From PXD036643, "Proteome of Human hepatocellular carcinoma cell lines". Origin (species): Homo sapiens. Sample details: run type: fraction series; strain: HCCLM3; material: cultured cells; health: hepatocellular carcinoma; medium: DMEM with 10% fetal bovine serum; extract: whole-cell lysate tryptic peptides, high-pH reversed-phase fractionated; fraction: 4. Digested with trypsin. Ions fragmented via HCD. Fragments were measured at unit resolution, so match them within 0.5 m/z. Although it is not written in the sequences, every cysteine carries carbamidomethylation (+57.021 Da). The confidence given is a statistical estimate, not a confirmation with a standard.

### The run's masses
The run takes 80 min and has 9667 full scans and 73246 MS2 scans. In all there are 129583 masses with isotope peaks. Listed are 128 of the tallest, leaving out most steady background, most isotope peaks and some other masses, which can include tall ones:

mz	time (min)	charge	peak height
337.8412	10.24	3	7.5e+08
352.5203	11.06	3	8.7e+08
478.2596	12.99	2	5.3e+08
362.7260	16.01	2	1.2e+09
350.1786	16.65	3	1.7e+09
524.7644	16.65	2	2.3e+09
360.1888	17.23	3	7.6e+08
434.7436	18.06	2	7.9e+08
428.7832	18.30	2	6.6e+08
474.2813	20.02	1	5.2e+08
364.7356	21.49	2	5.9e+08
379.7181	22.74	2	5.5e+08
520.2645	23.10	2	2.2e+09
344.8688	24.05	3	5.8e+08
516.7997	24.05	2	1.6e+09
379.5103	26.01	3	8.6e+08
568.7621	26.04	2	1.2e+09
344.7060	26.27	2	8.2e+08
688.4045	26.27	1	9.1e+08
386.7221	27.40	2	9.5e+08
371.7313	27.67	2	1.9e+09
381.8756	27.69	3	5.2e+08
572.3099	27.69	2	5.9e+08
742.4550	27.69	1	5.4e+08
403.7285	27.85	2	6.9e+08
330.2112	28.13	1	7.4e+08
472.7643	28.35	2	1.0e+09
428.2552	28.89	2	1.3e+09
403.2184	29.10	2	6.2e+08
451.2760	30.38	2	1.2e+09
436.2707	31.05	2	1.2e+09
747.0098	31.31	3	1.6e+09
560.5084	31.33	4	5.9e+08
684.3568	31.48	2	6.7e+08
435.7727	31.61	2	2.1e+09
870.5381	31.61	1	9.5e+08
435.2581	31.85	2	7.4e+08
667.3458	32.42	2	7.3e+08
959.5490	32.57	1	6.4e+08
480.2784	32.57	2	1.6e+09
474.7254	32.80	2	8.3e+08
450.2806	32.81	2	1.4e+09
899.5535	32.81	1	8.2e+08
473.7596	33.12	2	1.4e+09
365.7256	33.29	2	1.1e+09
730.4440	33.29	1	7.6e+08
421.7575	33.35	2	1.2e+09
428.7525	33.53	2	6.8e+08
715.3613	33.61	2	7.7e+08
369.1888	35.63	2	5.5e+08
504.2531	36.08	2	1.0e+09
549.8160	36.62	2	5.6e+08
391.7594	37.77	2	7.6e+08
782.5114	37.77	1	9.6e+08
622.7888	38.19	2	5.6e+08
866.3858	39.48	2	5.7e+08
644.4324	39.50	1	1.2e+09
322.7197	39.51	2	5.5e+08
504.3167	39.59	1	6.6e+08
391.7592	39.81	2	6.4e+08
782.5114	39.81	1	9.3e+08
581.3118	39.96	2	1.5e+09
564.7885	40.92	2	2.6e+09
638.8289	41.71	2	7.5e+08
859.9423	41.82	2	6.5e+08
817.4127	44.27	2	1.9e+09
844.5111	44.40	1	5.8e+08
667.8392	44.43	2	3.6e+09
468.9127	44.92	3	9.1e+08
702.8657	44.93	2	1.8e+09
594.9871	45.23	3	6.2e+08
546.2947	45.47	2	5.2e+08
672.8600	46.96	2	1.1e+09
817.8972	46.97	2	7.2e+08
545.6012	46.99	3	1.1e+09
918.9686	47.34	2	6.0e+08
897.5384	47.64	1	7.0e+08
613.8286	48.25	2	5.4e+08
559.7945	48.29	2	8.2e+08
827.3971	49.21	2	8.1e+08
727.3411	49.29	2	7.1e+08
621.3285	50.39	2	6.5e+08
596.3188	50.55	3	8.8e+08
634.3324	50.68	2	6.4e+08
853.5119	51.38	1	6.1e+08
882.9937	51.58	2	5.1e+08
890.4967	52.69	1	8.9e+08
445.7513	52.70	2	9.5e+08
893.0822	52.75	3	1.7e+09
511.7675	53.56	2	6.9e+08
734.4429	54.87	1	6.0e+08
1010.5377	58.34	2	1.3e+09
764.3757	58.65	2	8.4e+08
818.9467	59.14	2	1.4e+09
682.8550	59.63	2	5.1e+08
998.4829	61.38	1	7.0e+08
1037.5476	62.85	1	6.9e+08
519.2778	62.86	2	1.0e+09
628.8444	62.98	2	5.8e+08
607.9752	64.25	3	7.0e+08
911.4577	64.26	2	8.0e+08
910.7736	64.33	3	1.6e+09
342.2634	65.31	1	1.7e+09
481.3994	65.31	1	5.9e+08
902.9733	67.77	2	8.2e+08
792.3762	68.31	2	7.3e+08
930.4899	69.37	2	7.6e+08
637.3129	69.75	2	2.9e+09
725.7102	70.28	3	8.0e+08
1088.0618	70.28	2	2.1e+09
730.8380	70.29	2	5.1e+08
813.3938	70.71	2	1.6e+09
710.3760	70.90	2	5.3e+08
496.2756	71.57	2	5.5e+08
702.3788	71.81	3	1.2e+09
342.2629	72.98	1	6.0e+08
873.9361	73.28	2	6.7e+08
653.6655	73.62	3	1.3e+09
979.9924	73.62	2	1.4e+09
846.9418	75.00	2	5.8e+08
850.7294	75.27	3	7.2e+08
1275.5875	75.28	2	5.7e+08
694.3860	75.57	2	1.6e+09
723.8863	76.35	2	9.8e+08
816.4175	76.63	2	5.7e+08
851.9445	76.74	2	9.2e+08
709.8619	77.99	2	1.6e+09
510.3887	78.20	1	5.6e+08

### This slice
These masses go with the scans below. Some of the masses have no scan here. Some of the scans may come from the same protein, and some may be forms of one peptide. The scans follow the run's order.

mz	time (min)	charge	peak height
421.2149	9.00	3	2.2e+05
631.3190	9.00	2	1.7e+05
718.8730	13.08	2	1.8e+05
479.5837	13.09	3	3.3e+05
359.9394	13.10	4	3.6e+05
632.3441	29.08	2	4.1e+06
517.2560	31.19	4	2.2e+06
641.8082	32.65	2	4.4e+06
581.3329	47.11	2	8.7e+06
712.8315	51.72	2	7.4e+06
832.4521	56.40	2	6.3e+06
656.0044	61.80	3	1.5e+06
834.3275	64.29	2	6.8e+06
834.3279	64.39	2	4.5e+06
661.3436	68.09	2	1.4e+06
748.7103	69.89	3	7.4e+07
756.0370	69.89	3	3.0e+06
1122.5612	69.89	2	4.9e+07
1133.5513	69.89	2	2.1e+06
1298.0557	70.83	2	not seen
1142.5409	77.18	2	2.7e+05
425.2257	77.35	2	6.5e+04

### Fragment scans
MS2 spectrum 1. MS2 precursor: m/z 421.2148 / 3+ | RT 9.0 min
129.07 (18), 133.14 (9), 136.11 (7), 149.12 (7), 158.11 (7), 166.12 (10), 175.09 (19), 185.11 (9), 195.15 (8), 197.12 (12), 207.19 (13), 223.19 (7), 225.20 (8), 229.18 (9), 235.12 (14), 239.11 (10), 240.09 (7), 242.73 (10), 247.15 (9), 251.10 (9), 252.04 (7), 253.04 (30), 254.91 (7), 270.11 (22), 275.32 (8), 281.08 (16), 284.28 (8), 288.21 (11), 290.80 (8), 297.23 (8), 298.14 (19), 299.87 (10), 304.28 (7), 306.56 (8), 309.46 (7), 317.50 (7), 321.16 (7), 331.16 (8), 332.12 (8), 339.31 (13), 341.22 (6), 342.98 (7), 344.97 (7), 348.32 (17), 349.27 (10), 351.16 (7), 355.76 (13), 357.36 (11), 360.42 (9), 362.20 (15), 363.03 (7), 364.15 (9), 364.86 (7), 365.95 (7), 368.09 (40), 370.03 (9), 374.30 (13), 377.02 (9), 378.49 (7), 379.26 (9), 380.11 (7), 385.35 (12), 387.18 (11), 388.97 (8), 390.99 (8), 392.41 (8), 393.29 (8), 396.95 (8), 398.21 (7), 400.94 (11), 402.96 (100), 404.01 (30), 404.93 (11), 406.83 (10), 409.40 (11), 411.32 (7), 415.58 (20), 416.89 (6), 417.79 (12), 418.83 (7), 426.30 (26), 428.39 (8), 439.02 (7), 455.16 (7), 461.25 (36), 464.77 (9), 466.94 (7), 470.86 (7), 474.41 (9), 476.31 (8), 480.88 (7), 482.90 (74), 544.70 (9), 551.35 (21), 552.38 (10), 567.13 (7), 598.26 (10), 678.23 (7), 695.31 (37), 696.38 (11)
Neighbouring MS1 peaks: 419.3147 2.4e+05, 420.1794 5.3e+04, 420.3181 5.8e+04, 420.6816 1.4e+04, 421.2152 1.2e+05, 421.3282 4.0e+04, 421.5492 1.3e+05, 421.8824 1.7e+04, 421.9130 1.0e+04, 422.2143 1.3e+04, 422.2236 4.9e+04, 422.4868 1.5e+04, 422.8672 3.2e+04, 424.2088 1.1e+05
Call: CHLRPHSQAR
ID confidence: secure
Source protein: Signal peptide, CUB and EGF-like domain-containing protein 1 (SCUBE1, Q8IWY4)
What each peak is:
482.90,y8++
368.09,y9+++
695.31,y6
461.25,y4
426.30,y7++
270.11,a2
551.35,y9++
175.09,y1
298.14,b2
348.32,y6++
374.30,y3
696.38,y6 isotope
598.26,y5
299.87,y5++
158.11,y1-NH3

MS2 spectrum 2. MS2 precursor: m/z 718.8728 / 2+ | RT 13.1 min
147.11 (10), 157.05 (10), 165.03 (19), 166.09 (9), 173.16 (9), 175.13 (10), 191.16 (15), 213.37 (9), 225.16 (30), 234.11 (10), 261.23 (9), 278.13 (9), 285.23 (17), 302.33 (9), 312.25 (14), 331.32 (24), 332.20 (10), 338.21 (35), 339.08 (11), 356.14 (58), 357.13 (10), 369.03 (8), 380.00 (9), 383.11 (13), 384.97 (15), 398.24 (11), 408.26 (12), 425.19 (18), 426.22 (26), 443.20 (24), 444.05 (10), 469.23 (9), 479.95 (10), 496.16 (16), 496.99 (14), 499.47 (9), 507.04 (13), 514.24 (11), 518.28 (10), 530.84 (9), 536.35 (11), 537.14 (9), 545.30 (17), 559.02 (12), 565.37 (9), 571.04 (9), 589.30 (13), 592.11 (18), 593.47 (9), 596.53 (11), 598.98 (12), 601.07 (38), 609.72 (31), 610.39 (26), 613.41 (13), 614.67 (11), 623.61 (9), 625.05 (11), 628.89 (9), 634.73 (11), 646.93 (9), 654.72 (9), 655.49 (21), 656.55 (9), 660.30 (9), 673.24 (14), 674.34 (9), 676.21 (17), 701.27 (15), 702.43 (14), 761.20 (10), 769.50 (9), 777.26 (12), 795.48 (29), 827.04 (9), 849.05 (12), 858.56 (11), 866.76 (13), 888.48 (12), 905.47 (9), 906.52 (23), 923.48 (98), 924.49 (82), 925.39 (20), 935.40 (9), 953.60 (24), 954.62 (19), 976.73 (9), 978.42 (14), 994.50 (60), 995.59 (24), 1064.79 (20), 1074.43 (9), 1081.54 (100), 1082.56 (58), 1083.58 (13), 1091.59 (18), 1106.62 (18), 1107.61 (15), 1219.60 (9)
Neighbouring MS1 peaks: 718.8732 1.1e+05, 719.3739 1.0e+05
Call: AFHSAPGRPANPSK
ID confidence: secure
Source protein: Oxysterol-binding protein 2 (OSBP2, Q969R2)
What each peak is:
1081.54,y11
923.48,y9
994.50,y10
356.14,b3
1082.56,y11 isotope
338.21,b3-H2O
609.72,y12++
331.32,y3
995.59,y10 isotope
443.20,b4
425.19,b4-H2O
1106.62,b11
496.16,b5-H2O
1107.61,b11 isotope
191.16,a2
613.41,y6
514.24,b5
234.11,y2
147.11,y1
357.13,b3 isotope
769.50,y7
905.47,y9-H2O

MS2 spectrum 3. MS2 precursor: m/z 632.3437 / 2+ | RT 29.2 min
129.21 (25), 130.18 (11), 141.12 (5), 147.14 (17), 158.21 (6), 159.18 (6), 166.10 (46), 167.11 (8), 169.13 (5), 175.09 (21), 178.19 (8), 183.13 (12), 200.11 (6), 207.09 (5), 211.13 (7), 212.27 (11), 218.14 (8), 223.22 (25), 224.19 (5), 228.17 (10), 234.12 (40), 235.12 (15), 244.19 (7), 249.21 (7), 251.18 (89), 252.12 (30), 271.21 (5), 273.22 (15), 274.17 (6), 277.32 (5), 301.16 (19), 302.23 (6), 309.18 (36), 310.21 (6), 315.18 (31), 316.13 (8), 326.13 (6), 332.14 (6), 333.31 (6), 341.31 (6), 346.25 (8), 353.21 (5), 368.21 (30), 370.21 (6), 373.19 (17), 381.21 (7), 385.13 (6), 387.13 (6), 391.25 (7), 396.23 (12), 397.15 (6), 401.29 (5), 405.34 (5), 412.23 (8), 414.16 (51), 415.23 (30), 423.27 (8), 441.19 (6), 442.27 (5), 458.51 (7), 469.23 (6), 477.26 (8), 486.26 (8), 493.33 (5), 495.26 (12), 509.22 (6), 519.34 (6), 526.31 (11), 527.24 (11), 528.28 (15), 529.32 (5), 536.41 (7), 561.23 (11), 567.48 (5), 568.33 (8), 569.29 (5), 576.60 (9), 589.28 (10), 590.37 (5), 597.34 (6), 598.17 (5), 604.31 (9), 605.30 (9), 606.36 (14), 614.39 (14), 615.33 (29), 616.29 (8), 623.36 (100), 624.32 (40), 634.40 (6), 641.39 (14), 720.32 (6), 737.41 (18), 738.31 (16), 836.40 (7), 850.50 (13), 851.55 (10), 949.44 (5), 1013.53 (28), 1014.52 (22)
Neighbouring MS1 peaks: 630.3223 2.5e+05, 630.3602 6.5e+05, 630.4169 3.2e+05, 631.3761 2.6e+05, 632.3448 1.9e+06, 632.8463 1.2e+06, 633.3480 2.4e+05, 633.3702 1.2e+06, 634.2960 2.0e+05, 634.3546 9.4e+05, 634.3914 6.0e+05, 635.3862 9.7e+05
Call: IHYINPPNPAK
ID confidence: secure
Source protein: mRNA export factor RAE1 (RAE1, P78406)
What each peak is:
251.18,b2
414.16,b3
315.18,y3
1013.53,y9
223.22,a2
1014.52,y9 isotope
737.41,y7
147.14,y1
641.39,b5
606.36,y6-NH3
850.50,y8
396.23,b3-H2O
526.31,y5
412.23,y4-NH3
218.14,y2
200.11,y2-H2O
949.44,b8

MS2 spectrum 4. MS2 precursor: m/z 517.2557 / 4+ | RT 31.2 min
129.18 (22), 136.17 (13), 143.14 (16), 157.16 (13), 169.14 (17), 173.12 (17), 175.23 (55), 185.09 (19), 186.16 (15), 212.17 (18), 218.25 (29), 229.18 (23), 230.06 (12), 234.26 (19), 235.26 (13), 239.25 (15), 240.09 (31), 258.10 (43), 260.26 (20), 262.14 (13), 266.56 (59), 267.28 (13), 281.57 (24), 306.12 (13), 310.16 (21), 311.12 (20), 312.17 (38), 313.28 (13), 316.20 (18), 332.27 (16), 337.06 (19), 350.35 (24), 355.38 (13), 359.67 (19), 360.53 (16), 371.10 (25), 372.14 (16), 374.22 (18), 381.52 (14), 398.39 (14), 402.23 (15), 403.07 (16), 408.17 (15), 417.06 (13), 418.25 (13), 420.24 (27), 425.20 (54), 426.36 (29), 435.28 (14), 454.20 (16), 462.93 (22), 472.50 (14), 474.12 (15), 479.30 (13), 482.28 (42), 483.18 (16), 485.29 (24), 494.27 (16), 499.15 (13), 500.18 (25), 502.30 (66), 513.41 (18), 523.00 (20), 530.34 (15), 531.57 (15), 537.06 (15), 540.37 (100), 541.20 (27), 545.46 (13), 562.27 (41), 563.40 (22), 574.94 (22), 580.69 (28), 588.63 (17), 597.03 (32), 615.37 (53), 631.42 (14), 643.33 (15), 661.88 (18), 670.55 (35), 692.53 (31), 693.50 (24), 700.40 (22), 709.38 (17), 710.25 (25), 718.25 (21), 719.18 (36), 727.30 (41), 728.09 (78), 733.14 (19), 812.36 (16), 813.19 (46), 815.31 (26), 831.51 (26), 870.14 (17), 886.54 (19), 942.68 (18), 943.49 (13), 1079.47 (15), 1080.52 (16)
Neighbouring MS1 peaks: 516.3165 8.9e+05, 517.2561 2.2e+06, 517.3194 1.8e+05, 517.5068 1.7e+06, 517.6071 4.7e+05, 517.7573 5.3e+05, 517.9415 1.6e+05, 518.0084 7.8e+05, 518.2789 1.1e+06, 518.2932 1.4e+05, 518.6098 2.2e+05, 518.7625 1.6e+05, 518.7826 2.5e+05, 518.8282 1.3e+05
Call: STFCSQDIMGPNILQNLK
ID confidence: favoured
What each peak is:
502.30,y4
615.37,y5
260.26,y2
374.22,y3

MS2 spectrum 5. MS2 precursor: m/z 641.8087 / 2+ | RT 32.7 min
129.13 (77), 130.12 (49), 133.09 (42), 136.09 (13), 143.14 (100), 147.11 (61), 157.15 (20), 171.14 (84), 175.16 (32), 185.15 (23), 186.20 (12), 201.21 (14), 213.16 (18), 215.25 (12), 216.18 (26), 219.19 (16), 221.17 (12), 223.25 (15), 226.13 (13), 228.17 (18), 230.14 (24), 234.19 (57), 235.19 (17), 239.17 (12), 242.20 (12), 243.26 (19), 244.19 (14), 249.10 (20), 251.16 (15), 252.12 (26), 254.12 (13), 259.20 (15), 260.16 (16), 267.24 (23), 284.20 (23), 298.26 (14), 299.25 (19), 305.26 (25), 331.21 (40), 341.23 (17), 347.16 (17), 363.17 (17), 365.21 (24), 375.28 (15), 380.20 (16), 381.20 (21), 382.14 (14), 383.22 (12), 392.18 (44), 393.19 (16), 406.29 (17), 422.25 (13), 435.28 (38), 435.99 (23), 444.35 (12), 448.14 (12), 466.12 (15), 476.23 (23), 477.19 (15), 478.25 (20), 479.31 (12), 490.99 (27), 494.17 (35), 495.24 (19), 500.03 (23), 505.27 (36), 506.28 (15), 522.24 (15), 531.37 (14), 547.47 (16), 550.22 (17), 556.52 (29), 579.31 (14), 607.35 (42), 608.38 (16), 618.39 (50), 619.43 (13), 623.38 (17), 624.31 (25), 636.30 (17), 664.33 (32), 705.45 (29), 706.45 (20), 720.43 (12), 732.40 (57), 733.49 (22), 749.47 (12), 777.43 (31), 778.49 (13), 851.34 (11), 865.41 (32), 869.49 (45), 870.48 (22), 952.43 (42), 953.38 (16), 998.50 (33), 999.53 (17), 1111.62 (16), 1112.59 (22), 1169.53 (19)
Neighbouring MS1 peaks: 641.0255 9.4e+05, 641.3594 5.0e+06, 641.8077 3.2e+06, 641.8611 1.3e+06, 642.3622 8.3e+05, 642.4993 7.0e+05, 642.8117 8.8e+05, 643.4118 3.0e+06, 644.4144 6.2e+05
Call: LGCSCSSSLALK
ID confidence: secure
Source protein: Unhealthy ribosome biogenesis protein 2 homolog (URB2, Q14146)
What each peak is:
143.14,a2
171.14,b2
129.13,y1-H2O
147.11,y1
618.39,y6
952.43,y9 or b9
331.21,y3
865.41,y8
705.45,y7
1112.59,y10
1169.53,y11
550.22,a5
260.16,y2
531.37,y5
619.43,y6 isotope
444.35,y4
242.20,y2-H2O

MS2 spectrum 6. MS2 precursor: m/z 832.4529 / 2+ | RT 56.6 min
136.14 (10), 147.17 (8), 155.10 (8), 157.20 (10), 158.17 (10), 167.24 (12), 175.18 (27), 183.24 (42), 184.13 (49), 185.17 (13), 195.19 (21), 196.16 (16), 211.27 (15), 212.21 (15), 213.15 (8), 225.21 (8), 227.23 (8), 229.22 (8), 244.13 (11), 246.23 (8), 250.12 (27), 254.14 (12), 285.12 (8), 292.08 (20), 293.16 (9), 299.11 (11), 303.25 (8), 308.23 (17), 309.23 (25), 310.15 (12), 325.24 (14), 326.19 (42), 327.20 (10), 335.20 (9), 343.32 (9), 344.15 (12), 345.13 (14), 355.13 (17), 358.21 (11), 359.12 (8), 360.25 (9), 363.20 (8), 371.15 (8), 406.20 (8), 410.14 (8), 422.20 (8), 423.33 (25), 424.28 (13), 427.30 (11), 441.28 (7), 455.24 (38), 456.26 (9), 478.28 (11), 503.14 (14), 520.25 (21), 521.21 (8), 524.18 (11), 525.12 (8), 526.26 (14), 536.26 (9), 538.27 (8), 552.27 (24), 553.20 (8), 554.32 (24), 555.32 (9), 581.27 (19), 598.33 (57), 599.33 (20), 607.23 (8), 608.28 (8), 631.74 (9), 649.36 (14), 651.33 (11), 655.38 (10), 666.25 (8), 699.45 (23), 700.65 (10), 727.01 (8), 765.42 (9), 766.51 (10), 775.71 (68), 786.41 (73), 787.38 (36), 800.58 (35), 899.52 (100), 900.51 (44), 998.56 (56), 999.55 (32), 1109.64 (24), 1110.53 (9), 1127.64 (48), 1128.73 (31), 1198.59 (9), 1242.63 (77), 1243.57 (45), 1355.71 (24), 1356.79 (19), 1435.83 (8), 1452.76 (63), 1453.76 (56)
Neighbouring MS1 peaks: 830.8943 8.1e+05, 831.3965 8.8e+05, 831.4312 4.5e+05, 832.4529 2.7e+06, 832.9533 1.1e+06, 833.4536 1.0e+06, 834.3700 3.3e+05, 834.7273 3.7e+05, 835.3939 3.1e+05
Call: NPPIDEVISTPGVVAR
ID confidence: secure
Source protein: Importin subunit alpha-5 (KPNA1, P52294)
What each peak is:
899.52,y9
1242.63,y12
786.41,y8
775.71,y15++
1452.76,y14
598.33,y6
998.56,y10
1453.76,y14 isotope
184.13,a2
1127.64,y11
1243.57,y12 isotope
900.51,y9 isotope
787.38,y8 isotope
999.55,y10 isotope
1128.73,y11 isotope
175.18,y1
309.23,b3
1109.64,y11-H2O
1355.71,y13
699.45,y7
520.25,b5-NH3
599.33,y6 isotope
292.08,b3-NH3
581.27,y6-NH3
1356.79,y13 isotope
345.13,y3
700.65,y7 isotope
1110.53,y11-H2O isotope
765.42,b7
521.21,b5-NH3 isotope
422.20,b4
246.23,y2
229.22,y2-NH3
727.01,y14++
666.25,b6
441.28,y9-H2O++

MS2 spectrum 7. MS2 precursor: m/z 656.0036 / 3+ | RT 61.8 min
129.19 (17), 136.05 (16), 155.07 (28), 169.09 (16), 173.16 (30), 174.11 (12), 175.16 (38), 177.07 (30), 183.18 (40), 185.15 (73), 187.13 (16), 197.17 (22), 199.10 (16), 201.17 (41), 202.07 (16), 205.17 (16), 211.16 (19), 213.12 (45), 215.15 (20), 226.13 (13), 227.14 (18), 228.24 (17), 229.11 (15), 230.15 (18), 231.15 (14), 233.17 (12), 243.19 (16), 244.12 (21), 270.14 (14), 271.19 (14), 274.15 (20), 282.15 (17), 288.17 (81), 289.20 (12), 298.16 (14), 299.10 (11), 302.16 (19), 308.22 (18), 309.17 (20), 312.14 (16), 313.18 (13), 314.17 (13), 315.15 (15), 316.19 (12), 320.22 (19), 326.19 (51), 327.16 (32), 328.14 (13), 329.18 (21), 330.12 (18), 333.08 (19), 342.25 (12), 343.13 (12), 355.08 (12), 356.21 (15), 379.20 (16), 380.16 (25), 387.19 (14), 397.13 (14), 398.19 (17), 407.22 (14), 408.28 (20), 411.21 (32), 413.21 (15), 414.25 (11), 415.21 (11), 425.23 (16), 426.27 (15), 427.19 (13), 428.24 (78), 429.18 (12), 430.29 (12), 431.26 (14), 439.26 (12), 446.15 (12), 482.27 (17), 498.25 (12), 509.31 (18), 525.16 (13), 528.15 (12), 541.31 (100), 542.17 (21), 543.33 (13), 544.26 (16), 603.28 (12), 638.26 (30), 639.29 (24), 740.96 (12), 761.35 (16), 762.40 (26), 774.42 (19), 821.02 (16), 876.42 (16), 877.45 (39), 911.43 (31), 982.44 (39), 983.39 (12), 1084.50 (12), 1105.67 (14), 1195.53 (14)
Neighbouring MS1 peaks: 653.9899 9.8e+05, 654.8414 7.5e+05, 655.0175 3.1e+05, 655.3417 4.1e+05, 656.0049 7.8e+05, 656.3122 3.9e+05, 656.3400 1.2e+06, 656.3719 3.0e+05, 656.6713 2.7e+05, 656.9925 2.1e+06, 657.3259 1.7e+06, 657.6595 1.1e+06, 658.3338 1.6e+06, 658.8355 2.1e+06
Call: LVLCGDLNVAHEEIDLR
ID confidence: secure
Source protein: DNA repair nuclease/redox regulator APEX1 (APEX1, P27695)
What each peak is:
541.31,y9++
288.17,y2
185.15,a2
326.19,b3
213.12,b2
982.44,y8
877.45,y15++
175.16,y1
911.43,y7
774.42,y6
308.22,b3-H2O
821.02,y14++
1195.53,y10
270.14,y2-H2O
740.96,y13++
983.39,y8 isotope
498.25,y4-H2O

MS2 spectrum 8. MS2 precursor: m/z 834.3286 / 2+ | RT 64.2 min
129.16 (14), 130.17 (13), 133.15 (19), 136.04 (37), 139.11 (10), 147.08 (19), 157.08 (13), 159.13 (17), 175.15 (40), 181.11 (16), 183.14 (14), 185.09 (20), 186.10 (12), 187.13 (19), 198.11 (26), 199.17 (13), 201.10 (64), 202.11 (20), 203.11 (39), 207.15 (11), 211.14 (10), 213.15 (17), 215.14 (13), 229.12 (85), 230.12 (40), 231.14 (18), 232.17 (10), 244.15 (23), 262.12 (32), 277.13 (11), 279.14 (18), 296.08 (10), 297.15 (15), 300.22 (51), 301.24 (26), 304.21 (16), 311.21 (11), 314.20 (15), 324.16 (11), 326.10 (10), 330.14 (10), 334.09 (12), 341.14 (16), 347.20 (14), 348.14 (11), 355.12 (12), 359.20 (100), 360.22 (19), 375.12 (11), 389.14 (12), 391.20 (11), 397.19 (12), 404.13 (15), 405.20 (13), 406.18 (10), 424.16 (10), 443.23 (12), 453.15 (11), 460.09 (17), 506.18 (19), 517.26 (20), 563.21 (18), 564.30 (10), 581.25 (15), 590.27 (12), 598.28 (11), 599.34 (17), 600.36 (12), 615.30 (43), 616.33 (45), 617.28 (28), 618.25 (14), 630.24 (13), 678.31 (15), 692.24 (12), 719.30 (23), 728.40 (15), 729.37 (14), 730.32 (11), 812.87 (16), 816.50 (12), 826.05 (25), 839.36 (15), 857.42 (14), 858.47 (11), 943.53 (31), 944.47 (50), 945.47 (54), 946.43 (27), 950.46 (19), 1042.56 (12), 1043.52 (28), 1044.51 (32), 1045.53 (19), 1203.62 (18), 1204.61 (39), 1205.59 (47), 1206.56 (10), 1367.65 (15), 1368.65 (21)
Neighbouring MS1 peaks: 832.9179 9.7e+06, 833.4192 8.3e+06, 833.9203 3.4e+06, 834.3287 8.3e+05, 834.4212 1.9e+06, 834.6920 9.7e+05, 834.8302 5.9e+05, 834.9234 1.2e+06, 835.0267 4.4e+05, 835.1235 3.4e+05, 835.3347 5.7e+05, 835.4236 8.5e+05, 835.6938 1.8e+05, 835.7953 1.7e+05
Call: MM[Oxidation]CNEFFEGFPDK
ID confidence: uncertain
Could also be: M[Oxidation]MCNEFFEGFPDK - outside chance
Source protein: Protein S100-A4 (S100A4, P26447)
What each peak is under the best match:
359.20,y3
615.30,y10++
262.12,y2
244.15,y2-H2O
147.08,y1
360.22,y3 isotope
506.18,y4
563.21,y5
279.14,b2
341.14,y3-H2O
839.36,y7
129.16,y1-H2O
692.24,y6

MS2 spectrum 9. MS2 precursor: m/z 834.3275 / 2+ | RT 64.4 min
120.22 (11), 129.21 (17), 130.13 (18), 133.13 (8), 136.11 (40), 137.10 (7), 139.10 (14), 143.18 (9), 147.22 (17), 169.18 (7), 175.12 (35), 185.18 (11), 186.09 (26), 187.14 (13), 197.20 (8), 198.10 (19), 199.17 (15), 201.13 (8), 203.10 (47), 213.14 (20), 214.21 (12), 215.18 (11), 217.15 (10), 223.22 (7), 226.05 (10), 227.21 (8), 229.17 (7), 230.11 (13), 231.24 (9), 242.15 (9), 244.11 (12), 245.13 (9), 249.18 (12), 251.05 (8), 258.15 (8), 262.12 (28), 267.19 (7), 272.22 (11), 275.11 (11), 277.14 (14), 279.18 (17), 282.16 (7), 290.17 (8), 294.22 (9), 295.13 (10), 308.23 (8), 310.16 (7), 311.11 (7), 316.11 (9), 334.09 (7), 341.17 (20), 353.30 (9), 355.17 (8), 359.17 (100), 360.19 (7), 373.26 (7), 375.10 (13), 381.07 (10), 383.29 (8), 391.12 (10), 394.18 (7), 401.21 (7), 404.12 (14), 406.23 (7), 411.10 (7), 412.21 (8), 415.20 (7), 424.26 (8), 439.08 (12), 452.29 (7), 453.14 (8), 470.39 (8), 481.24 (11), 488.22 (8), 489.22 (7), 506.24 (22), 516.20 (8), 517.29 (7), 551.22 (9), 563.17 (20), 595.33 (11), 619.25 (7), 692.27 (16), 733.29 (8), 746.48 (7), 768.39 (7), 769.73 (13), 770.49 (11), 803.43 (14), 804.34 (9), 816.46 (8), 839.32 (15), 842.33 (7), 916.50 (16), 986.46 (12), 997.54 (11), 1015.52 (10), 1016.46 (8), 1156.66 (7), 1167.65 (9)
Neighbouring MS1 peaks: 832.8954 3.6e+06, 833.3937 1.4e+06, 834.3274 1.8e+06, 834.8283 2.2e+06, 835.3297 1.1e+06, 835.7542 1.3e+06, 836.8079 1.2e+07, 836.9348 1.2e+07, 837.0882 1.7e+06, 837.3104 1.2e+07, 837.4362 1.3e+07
Call: MM[Oxidation]CNEFFEGFPDK
ID confidence: uncertain
Could also be: M[Oxidation]MCNEFFEGFPDK - outside chance
Source protein: Protein S100-A4 (S100A4, P26447)
What each peak is under the best match:
359.17,y3
262.12,y2
506.24,y4
341.17,y3-H2O
563.17,y5
147.22,y1
279.18,b2
692.27,y6
839.32,y7
244.11,y2-H2O
986.46,y8
439.08,b3
251.05,a2
488.22,y4-H2O
360.19,y3 isotope
411.10,a3

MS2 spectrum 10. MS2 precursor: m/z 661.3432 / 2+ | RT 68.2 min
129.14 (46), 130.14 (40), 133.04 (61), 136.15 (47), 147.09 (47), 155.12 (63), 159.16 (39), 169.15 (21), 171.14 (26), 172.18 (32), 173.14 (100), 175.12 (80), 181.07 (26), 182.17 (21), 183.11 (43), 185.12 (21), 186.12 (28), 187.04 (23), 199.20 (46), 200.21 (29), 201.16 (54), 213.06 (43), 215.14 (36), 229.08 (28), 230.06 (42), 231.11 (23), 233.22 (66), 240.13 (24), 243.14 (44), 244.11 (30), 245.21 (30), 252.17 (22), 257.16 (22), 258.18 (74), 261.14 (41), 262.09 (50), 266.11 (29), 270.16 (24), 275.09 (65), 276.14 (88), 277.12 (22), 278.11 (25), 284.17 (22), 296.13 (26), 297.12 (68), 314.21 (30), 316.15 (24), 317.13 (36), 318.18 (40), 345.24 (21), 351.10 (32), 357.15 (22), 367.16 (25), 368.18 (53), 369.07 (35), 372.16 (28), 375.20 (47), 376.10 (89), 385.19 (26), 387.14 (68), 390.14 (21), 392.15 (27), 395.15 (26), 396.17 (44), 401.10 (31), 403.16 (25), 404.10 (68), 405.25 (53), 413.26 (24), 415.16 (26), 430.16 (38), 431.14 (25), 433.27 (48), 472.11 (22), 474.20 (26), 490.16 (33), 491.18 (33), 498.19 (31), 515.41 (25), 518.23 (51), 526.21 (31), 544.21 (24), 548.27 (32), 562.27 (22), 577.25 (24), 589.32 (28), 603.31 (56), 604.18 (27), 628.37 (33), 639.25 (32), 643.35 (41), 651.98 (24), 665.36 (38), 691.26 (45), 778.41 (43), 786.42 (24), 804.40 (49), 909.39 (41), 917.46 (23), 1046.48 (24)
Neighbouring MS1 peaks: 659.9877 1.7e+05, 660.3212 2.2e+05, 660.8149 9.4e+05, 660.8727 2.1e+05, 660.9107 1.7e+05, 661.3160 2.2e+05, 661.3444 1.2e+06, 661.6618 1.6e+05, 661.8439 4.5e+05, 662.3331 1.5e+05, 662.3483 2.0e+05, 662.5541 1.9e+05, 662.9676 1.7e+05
Call: QANVMLFLEEK
ID confidence: secure
Source protein: Tripartite motif-containing protein 16 (TRIM16, O95361) (or a close relative)
What each peak is:
276.14,y2
297.12,b3-NH3
518.23,y4
804.40,b7
147.09,y1
129.14,y1-H2O
396.17,b4-NH3
183.11,b2-NH3
778.41,y6
909.39,y7
665.36,y5
172.18,a2
314.21,b3
395.15,b4-H2O
385.19,a4
296.13,b3-H2O
1046.48,b9
413.26,b4
544.21,b5
786.42,b7-H2O
917.46,b8

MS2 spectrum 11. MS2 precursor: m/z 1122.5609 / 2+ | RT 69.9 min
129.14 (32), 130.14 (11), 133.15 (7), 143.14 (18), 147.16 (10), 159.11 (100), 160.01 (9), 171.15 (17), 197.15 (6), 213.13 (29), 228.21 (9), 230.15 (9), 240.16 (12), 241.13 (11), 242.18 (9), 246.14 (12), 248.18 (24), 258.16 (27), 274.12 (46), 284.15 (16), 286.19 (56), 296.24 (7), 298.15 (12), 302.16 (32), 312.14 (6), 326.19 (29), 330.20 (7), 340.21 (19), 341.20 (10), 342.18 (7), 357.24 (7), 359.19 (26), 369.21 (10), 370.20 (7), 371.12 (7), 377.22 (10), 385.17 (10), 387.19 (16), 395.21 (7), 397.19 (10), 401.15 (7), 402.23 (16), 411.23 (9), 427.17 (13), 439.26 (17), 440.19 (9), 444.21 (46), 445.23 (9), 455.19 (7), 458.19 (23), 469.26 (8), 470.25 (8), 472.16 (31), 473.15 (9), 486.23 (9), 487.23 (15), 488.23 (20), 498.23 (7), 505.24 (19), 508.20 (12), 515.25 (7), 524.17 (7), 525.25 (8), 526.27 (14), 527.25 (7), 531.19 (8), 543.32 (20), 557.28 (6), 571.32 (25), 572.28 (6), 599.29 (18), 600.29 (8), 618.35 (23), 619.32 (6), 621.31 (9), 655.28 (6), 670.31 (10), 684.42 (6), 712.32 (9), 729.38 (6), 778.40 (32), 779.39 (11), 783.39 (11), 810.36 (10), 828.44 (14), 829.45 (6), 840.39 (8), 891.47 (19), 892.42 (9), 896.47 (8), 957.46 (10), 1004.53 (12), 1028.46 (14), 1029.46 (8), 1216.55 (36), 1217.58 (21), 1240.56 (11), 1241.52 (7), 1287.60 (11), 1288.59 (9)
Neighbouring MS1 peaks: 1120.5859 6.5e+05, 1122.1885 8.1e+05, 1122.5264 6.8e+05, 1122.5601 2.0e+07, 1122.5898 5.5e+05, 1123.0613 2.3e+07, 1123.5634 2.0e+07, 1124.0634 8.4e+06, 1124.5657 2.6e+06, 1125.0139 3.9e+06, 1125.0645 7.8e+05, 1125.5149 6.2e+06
Call: GLDWVKEEAPDILCLQETK
ID confidence: secure
Source protein: DNA repair nuclease/redox regulator APEX1 (APEX1, P27695)
What each peak is:
159.11,W immonium
286.19,b3
444.21,a4
1216.55,y10
778.40,y6
129.14,y1-H2O
472.16,b4
258.16,a3
359.19,y3-H2O
571.32,b5
248.18,y2
618.35,y5
1217.58,y10 isotope
488.23,y4-NH3
543.32,a5
891.47,y7
505.24,y4
143.14,a2
171.15,b2
487.23,y4-H2O
1028.46,b9
828.44,b7
1004.53,y8
1240.56,b11
779.39,y6 isotope
1287.60,y11
377.22,y3
957.46,b8
810.36,b7-H2O
147.16,y1
892.42,y7 isotope
230.15,y2-H2O
1288.59,y11 isotope
473.15,b4 isotope
1029.46,b9 isotope
1241.52,b11 isotope
455.19,b4-NH3
619.32,y5 isotope
572.28,b5 isotope
829.45,b7 isotope

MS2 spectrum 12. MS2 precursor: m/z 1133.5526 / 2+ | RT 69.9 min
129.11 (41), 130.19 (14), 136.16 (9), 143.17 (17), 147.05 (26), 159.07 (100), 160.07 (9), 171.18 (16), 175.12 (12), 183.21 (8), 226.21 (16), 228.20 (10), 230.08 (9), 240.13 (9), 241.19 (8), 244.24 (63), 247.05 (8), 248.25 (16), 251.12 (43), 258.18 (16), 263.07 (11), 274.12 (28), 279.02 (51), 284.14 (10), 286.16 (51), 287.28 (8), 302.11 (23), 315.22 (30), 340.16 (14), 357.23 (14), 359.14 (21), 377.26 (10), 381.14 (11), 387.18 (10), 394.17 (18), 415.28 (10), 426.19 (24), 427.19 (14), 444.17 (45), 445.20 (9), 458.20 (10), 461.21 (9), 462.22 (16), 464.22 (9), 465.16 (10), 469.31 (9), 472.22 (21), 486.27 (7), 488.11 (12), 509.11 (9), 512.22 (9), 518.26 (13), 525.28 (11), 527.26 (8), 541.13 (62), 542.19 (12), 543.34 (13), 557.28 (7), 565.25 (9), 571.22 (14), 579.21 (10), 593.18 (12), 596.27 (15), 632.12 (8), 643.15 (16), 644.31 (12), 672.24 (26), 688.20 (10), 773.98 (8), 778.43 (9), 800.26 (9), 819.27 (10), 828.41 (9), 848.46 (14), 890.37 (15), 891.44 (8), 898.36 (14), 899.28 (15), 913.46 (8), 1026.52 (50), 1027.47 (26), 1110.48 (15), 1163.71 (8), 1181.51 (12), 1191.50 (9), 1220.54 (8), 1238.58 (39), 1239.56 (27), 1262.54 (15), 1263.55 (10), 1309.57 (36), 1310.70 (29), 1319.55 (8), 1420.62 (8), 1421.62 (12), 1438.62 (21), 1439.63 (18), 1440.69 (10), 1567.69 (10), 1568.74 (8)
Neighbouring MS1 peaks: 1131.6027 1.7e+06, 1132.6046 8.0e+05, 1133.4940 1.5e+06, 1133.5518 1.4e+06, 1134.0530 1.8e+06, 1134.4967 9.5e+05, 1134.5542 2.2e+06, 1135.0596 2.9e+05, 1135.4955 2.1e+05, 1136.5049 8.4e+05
Compared with scan 11, this peptide measures about 21.98 Da heavier. Shared peaks include that scan's b4, b5, b7, y1, y2, y3, y6 and y7. Shifted by that mass: scan 11's b11 to 1262.54, y10 to 1238.58, y11 to 1309.57.
Call: GLDWVKEEAPDILCLQETK and a sodium ion in place of a proton (+21.982 Da), position not fixed by the fragments
ID confidence: probable
Source protein: DNA repair nuclease/redox regulator APEX1 (APEX1, P27695)
What each peak is:
159.07,W immonium
286.16,b3
444.17,a4
129.11,y1-H2O
1238.58,y10
1309.57,y11
1310.70,y11 isotope
1239.56,y10 isotope
147.05,y1
1438.62,y12
472.22,b4
359.14,y3-H2O
1439.63,y12 isotope
143.17,a2
258.18,a3
171.18,b2
248.25,y2
1262.54,b11
571.22,b5
848.46,y14++
543.34,a5
1421.62,y12-NH3
1567.69,y13
1263.55,b11 isotope
377.26,y3
778.43,y6
230.08,y2-H2O
828.41,b7
891.44,y7
1420.62,y12-H2O
1568.74,y13 isotope
1220.54,y10-H2O

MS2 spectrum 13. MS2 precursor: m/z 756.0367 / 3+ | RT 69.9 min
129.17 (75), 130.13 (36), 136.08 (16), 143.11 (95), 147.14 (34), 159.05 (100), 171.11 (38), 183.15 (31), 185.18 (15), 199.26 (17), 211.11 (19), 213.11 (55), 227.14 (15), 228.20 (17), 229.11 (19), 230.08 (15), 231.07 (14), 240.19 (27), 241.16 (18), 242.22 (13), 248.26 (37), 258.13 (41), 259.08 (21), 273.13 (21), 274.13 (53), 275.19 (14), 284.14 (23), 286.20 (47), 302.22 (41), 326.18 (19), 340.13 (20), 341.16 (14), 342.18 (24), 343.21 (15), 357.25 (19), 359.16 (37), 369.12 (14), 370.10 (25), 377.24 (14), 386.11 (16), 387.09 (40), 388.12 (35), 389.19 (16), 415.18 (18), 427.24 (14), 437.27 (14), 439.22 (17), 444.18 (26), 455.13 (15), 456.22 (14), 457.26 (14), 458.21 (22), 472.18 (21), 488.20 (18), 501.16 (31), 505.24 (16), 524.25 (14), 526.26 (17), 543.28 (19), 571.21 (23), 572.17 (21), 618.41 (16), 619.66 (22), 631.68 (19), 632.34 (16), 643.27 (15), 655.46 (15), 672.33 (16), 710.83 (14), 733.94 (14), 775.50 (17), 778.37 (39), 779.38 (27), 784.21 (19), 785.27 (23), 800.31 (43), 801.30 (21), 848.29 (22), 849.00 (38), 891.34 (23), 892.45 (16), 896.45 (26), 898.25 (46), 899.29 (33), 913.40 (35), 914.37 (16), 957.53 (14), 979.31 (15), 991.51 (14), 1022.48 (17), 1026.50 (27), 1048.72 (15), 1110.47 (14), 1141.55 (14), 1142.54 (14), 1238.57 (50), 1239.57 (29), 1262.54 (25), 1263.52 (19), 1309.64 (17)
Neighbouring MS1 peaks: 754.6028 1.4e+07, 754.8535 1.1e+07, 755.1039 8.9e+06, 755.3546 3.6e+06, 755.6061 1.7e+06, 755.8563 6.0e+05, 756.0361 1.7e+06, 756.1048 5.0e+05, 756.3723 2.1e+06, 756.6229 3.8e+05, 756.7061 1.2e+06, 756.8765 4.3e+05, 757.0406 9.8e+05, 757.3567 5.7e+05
Same neutral mass as scan 12, in a different charge state and at about the same time. Shared peaks include that scan's b11, y1, y2, y3, y6, y7, y10 and y11.
Call: GLDWVKEEAPDILCLQETK plus a sodium ion in place of a proton (+21.982 Da), site not determined
ID confidence: probable
Source protein: DNA repair nuclease/redox regulator APEX1 (APEX1, P27695)
What each peak is:
159.05,W immonium
143.11,a2
129.17,y1-H2O
1238.57,y10
286.20,b3
898.25,y15++
258.13,a3
778.37,y6
171.11,b2
248.26,y2
147.14,y1
1239.57,y10 isotope
444.18,a4
1262.54,b11
891.34,y7
571.21,b5 or y9++
472.18,b4
543.28,a5
1263.52,b11 isotope
488.20,y4-NH3
1309.64,y11
618.41,y5
892.45,y7 isotope
505.24,y4
655.46,y11++
1048.72,y17++
377.24,y3
1141.55,y9
957.53,b8

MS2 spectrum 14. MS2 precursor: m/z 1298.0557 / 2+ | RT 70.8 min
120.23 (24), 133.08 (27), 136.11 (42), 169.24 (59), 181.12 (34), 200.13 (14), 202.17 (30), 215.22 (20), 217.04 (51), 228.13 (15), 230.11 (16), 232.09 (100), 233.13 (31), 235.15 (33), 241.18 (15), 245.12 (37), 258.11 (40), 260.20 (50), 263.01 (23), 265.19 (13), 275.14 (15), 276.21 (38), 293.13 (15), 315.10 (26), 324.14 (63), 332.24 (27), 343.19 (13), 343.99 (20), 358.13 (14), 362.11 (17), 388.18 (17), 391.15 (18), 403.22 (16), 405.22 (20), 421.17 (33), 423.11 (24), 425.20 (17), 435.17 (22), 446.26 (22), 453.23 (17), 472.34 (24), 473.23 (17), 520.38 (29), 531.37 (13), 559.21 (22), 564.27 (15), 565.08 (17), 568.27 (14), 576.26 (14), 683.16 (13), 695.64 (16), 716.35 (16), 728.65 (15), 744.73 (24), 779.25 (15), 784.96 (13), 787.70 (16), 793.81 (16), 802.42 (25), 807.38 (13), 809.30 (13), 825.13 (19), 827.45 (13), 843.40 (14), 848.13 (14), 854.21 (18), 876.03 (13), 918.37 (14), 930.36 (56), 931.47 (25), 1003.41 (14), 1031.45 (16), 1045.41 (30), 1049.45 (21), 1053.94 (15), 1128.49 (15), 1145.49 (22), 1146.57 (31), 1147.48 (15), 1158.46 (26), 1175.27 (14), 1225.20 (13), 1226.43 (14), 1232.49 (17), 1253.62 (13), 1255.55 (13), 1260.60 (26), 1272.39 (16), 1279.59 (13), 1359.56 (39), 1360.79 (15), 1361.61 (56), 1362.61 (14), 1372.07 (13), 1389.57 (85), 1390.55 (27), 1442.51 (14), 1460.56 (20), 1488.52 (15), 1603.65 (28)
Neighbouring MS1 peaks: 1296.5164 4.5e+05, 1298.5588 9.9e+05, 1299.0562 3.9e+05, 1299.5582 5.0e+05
Call: LMSNLDSNRDNEVDFQEYCVF
ID confidence: secure
Source protein: Protein S100-A4 (S100A4, P26447)
What each peak is:
1389.57,b12
217.04,a2
136.11,Y immonium
245.12,b2
1146.57,b10
1603.65,b14
1390.55,b12 isotope
332.24,b3
1260.60,b11
559.21,b5
446.26,b4
425.20,y3
1031.45,b9
1128.49,b10-H2O
1147.48,b10 isotope
1488.52,b13
1003.41,a9
531.37,a5
265.19,y2

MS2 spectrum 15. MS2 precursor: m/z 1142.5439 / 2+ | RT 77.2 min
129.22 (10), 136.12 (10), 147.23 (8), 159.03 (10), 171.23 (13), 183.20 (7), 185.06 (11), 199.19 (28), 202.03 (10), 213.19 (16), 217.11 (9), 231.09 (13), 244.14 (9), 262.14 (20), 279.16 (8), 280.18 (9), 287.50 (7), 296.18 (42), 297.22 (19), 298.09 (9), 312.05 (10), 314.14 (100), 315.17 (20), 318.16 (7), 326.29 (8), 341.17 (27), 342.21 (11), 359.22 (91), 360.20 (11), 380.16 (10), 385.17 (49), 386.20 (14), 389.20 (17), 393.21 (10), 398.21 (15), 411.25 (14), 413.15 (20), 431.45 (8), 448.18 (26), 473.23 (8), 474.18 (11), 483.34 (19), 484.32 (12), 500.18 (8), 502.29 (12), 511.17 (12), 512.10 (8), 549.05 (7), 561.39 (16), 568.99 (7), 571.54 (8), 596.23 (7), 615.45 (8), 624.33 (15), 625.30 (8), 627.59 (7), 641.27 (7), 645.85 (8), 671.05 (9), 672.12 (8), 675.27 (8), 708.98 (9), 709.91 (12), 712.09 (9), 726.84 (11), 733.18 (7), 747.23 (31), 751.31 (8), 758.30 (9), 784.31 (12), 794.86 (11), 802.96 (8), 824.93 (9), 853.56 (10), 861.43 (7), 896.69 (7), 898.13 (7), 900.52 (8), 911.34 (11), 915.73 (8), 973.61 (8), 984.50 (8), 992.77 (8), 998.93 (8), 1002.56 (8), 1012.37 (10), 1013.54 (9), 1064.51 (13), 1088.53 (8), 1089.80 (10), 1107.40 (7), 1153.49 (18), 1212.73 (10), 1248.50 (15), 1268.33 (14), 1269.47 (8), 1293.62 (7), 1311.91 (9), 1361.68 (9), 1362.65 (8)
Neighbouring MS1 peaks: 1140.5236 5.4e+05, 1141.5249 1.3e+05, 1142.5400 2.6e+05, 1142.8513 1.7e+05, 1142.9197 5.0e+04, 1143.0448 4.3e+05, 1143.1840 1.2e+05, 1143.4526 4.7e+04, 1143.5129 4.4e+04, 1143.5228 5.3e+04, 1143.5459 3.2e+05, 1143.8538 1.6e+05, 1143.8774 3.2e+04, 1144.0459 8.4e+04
Call: PTDVPDQGLLCDLLWSDPDK
ID confidence: secure
Source protein: Serine/threonine-protein phosphatase PP1-alpha catalytic subunit (PPP1CA, P62136) (or a close relative)
What each peak is:
314.14,b3
359.22,y3
385.17,a4
296.18,b3-H2O
747.23,y6
199.19,b2
341.17,y3-H2O
262.14,y2
413.15,b4
561.39,y5
1248.50,y10
171.23,a2
360.20,y3 isotope
474.18,y4
159.03,W immonium
244.14,y2-H2O
1361.68,y11
147.23,y1
973.61,y8
1362.65,y11 isotope
1088.53,y9
1293.62,b12-H2O

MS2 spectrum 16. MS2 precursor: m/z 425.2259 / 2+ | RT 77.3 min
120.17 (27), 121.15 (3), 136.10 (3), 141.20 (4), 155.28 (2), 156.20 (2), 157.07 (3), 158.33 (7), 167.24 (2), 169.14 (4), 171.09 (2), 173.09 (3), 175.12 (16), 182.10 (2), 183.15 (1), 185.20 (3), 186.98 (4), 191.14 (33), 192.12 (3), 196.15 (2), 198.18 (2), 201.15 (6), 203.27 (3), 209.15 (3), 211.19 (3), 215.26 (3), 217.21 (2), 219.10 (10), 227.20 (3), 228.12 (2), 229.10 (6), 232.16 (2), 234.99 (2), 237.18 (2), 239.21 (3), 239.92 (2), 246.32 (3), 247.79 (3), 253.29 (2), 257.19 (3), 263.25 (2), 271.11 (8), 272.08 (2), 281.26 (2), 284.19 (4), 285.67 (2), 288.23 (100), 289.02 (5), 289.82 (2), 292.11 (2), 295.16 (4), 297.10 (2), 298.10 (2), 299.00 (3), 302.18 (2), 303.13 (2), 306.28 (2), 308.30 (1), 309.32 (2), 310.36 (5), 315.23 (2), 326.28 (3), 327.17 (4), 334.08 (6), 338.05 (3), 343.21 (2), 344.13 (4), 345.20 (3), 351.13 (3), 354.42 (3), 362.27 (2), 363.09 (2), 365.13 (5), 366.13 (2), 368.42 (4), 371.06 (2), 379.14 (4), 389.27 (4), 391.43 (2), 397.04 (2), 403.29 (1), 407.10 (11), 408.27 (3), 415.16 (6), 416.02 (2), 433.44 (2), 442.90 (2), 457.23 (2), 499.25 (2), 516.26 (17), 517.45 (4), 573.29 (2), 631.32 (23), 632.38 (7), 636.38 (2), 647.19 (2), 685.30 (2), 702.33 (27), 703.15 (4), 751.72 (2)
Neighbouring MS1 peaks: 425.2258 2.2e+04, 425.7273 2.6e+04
Call: FADLDLR
ID confidence: probable
Source protein: Ribonuclease P protein subunit p30 (RPP30, P78346)
What each peak is:
288.23,y2
191.14,a2
702.33,y6
631.32,y5
516.26,y4
175.12,y1
219.10,b2
271.11,y2-NH3
632.38,y5 isotope
334.08,b3
201.15,b2-H2O
517.45,y4 isotope
703.15,y6 isotope
157.07,y1-H2O
685.30,y6-NH3

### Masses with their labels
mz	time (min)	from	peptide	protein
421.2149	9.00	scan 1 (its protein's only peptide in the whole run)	CHLRPHSQAR	SCUBE1 (rests on one peptide)
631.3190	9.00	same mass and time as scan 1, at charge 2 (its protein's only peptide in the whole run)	CHLRPHSQAR	SCUBE1 (rests on one peptide)
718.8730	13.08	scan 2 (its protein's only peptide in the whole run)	AFHSAPGRPANPSK	OSBP2 (rests on one peptide)
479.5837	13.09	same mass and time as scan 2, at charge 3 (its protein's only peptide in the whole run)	AFHSAPGRPANPSK	OSBP2 (rests on one peptide)
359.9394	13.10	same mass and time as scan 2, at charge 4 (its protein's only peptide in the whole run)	AFHSAPGRPANPSK	OSBP2 (rests on one peptide)
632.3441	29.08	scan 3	IHYINPPNPAK	RAE1
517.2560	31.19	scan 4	STFCSQDIMGPNILQNLK (uncertain)	-
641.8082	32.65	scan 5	LGCSCSSSLALK	URB2
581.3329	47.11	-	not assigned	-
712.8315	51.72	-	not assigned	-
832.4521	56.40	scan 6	NPPIDEVISTPGVVAR	KPNA1
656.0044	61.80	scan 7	LVLCGDLNVAHEEIDLR	APEX1
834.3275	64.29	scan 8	MM[Oxidation]CNEFFEGFPDK (site uncertain)	S100A4
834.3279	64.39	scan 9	MM[Oxidation]CNEFFEGFPDK (site uncertain)	S100A4
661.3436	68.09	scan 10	QANVMLFLEEK	TRIM16 (or a close relative)
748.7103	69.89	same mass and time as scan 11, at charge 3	GLDWVKEEAPDILCLQETK	APEX1
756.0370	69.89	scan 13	GLDWVKEEAPDILCLQETK + a sodium ion in place of a proton (+21.982 Da) (site open)	APEX1
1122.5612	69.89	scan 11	GLDWVKEEAPDILCLQETK	APEX1
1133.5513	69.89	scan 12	GLDWVKEEAPDILCLQETK, carrying a sodium ion in place of a proton (+21.982 Da) at an undetermined site	APEX1
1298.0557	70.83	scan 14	LMSNLDSNRDNEVDFQEYCVF	S100A4
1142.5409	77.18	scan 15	PTDVPDQGLLCDLLWSDPDK	PPP1CA (or a close relative)
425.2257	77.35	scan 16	FADLDLR	RPP30

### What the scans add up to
- Scans 7, 11, 12 and 13: 2 peptides of DNA repair nuclease/redox regulator APEX1 (APEX1, P27695). These scans cover residues 80-98 and 205-221 of its 318 residues.
- Scans 8, 9 and 14: 2 peptides of Protein S100-A4 (S100A4, P26447). These scans cover residues 58-78 and 84-96 of its 101 residues.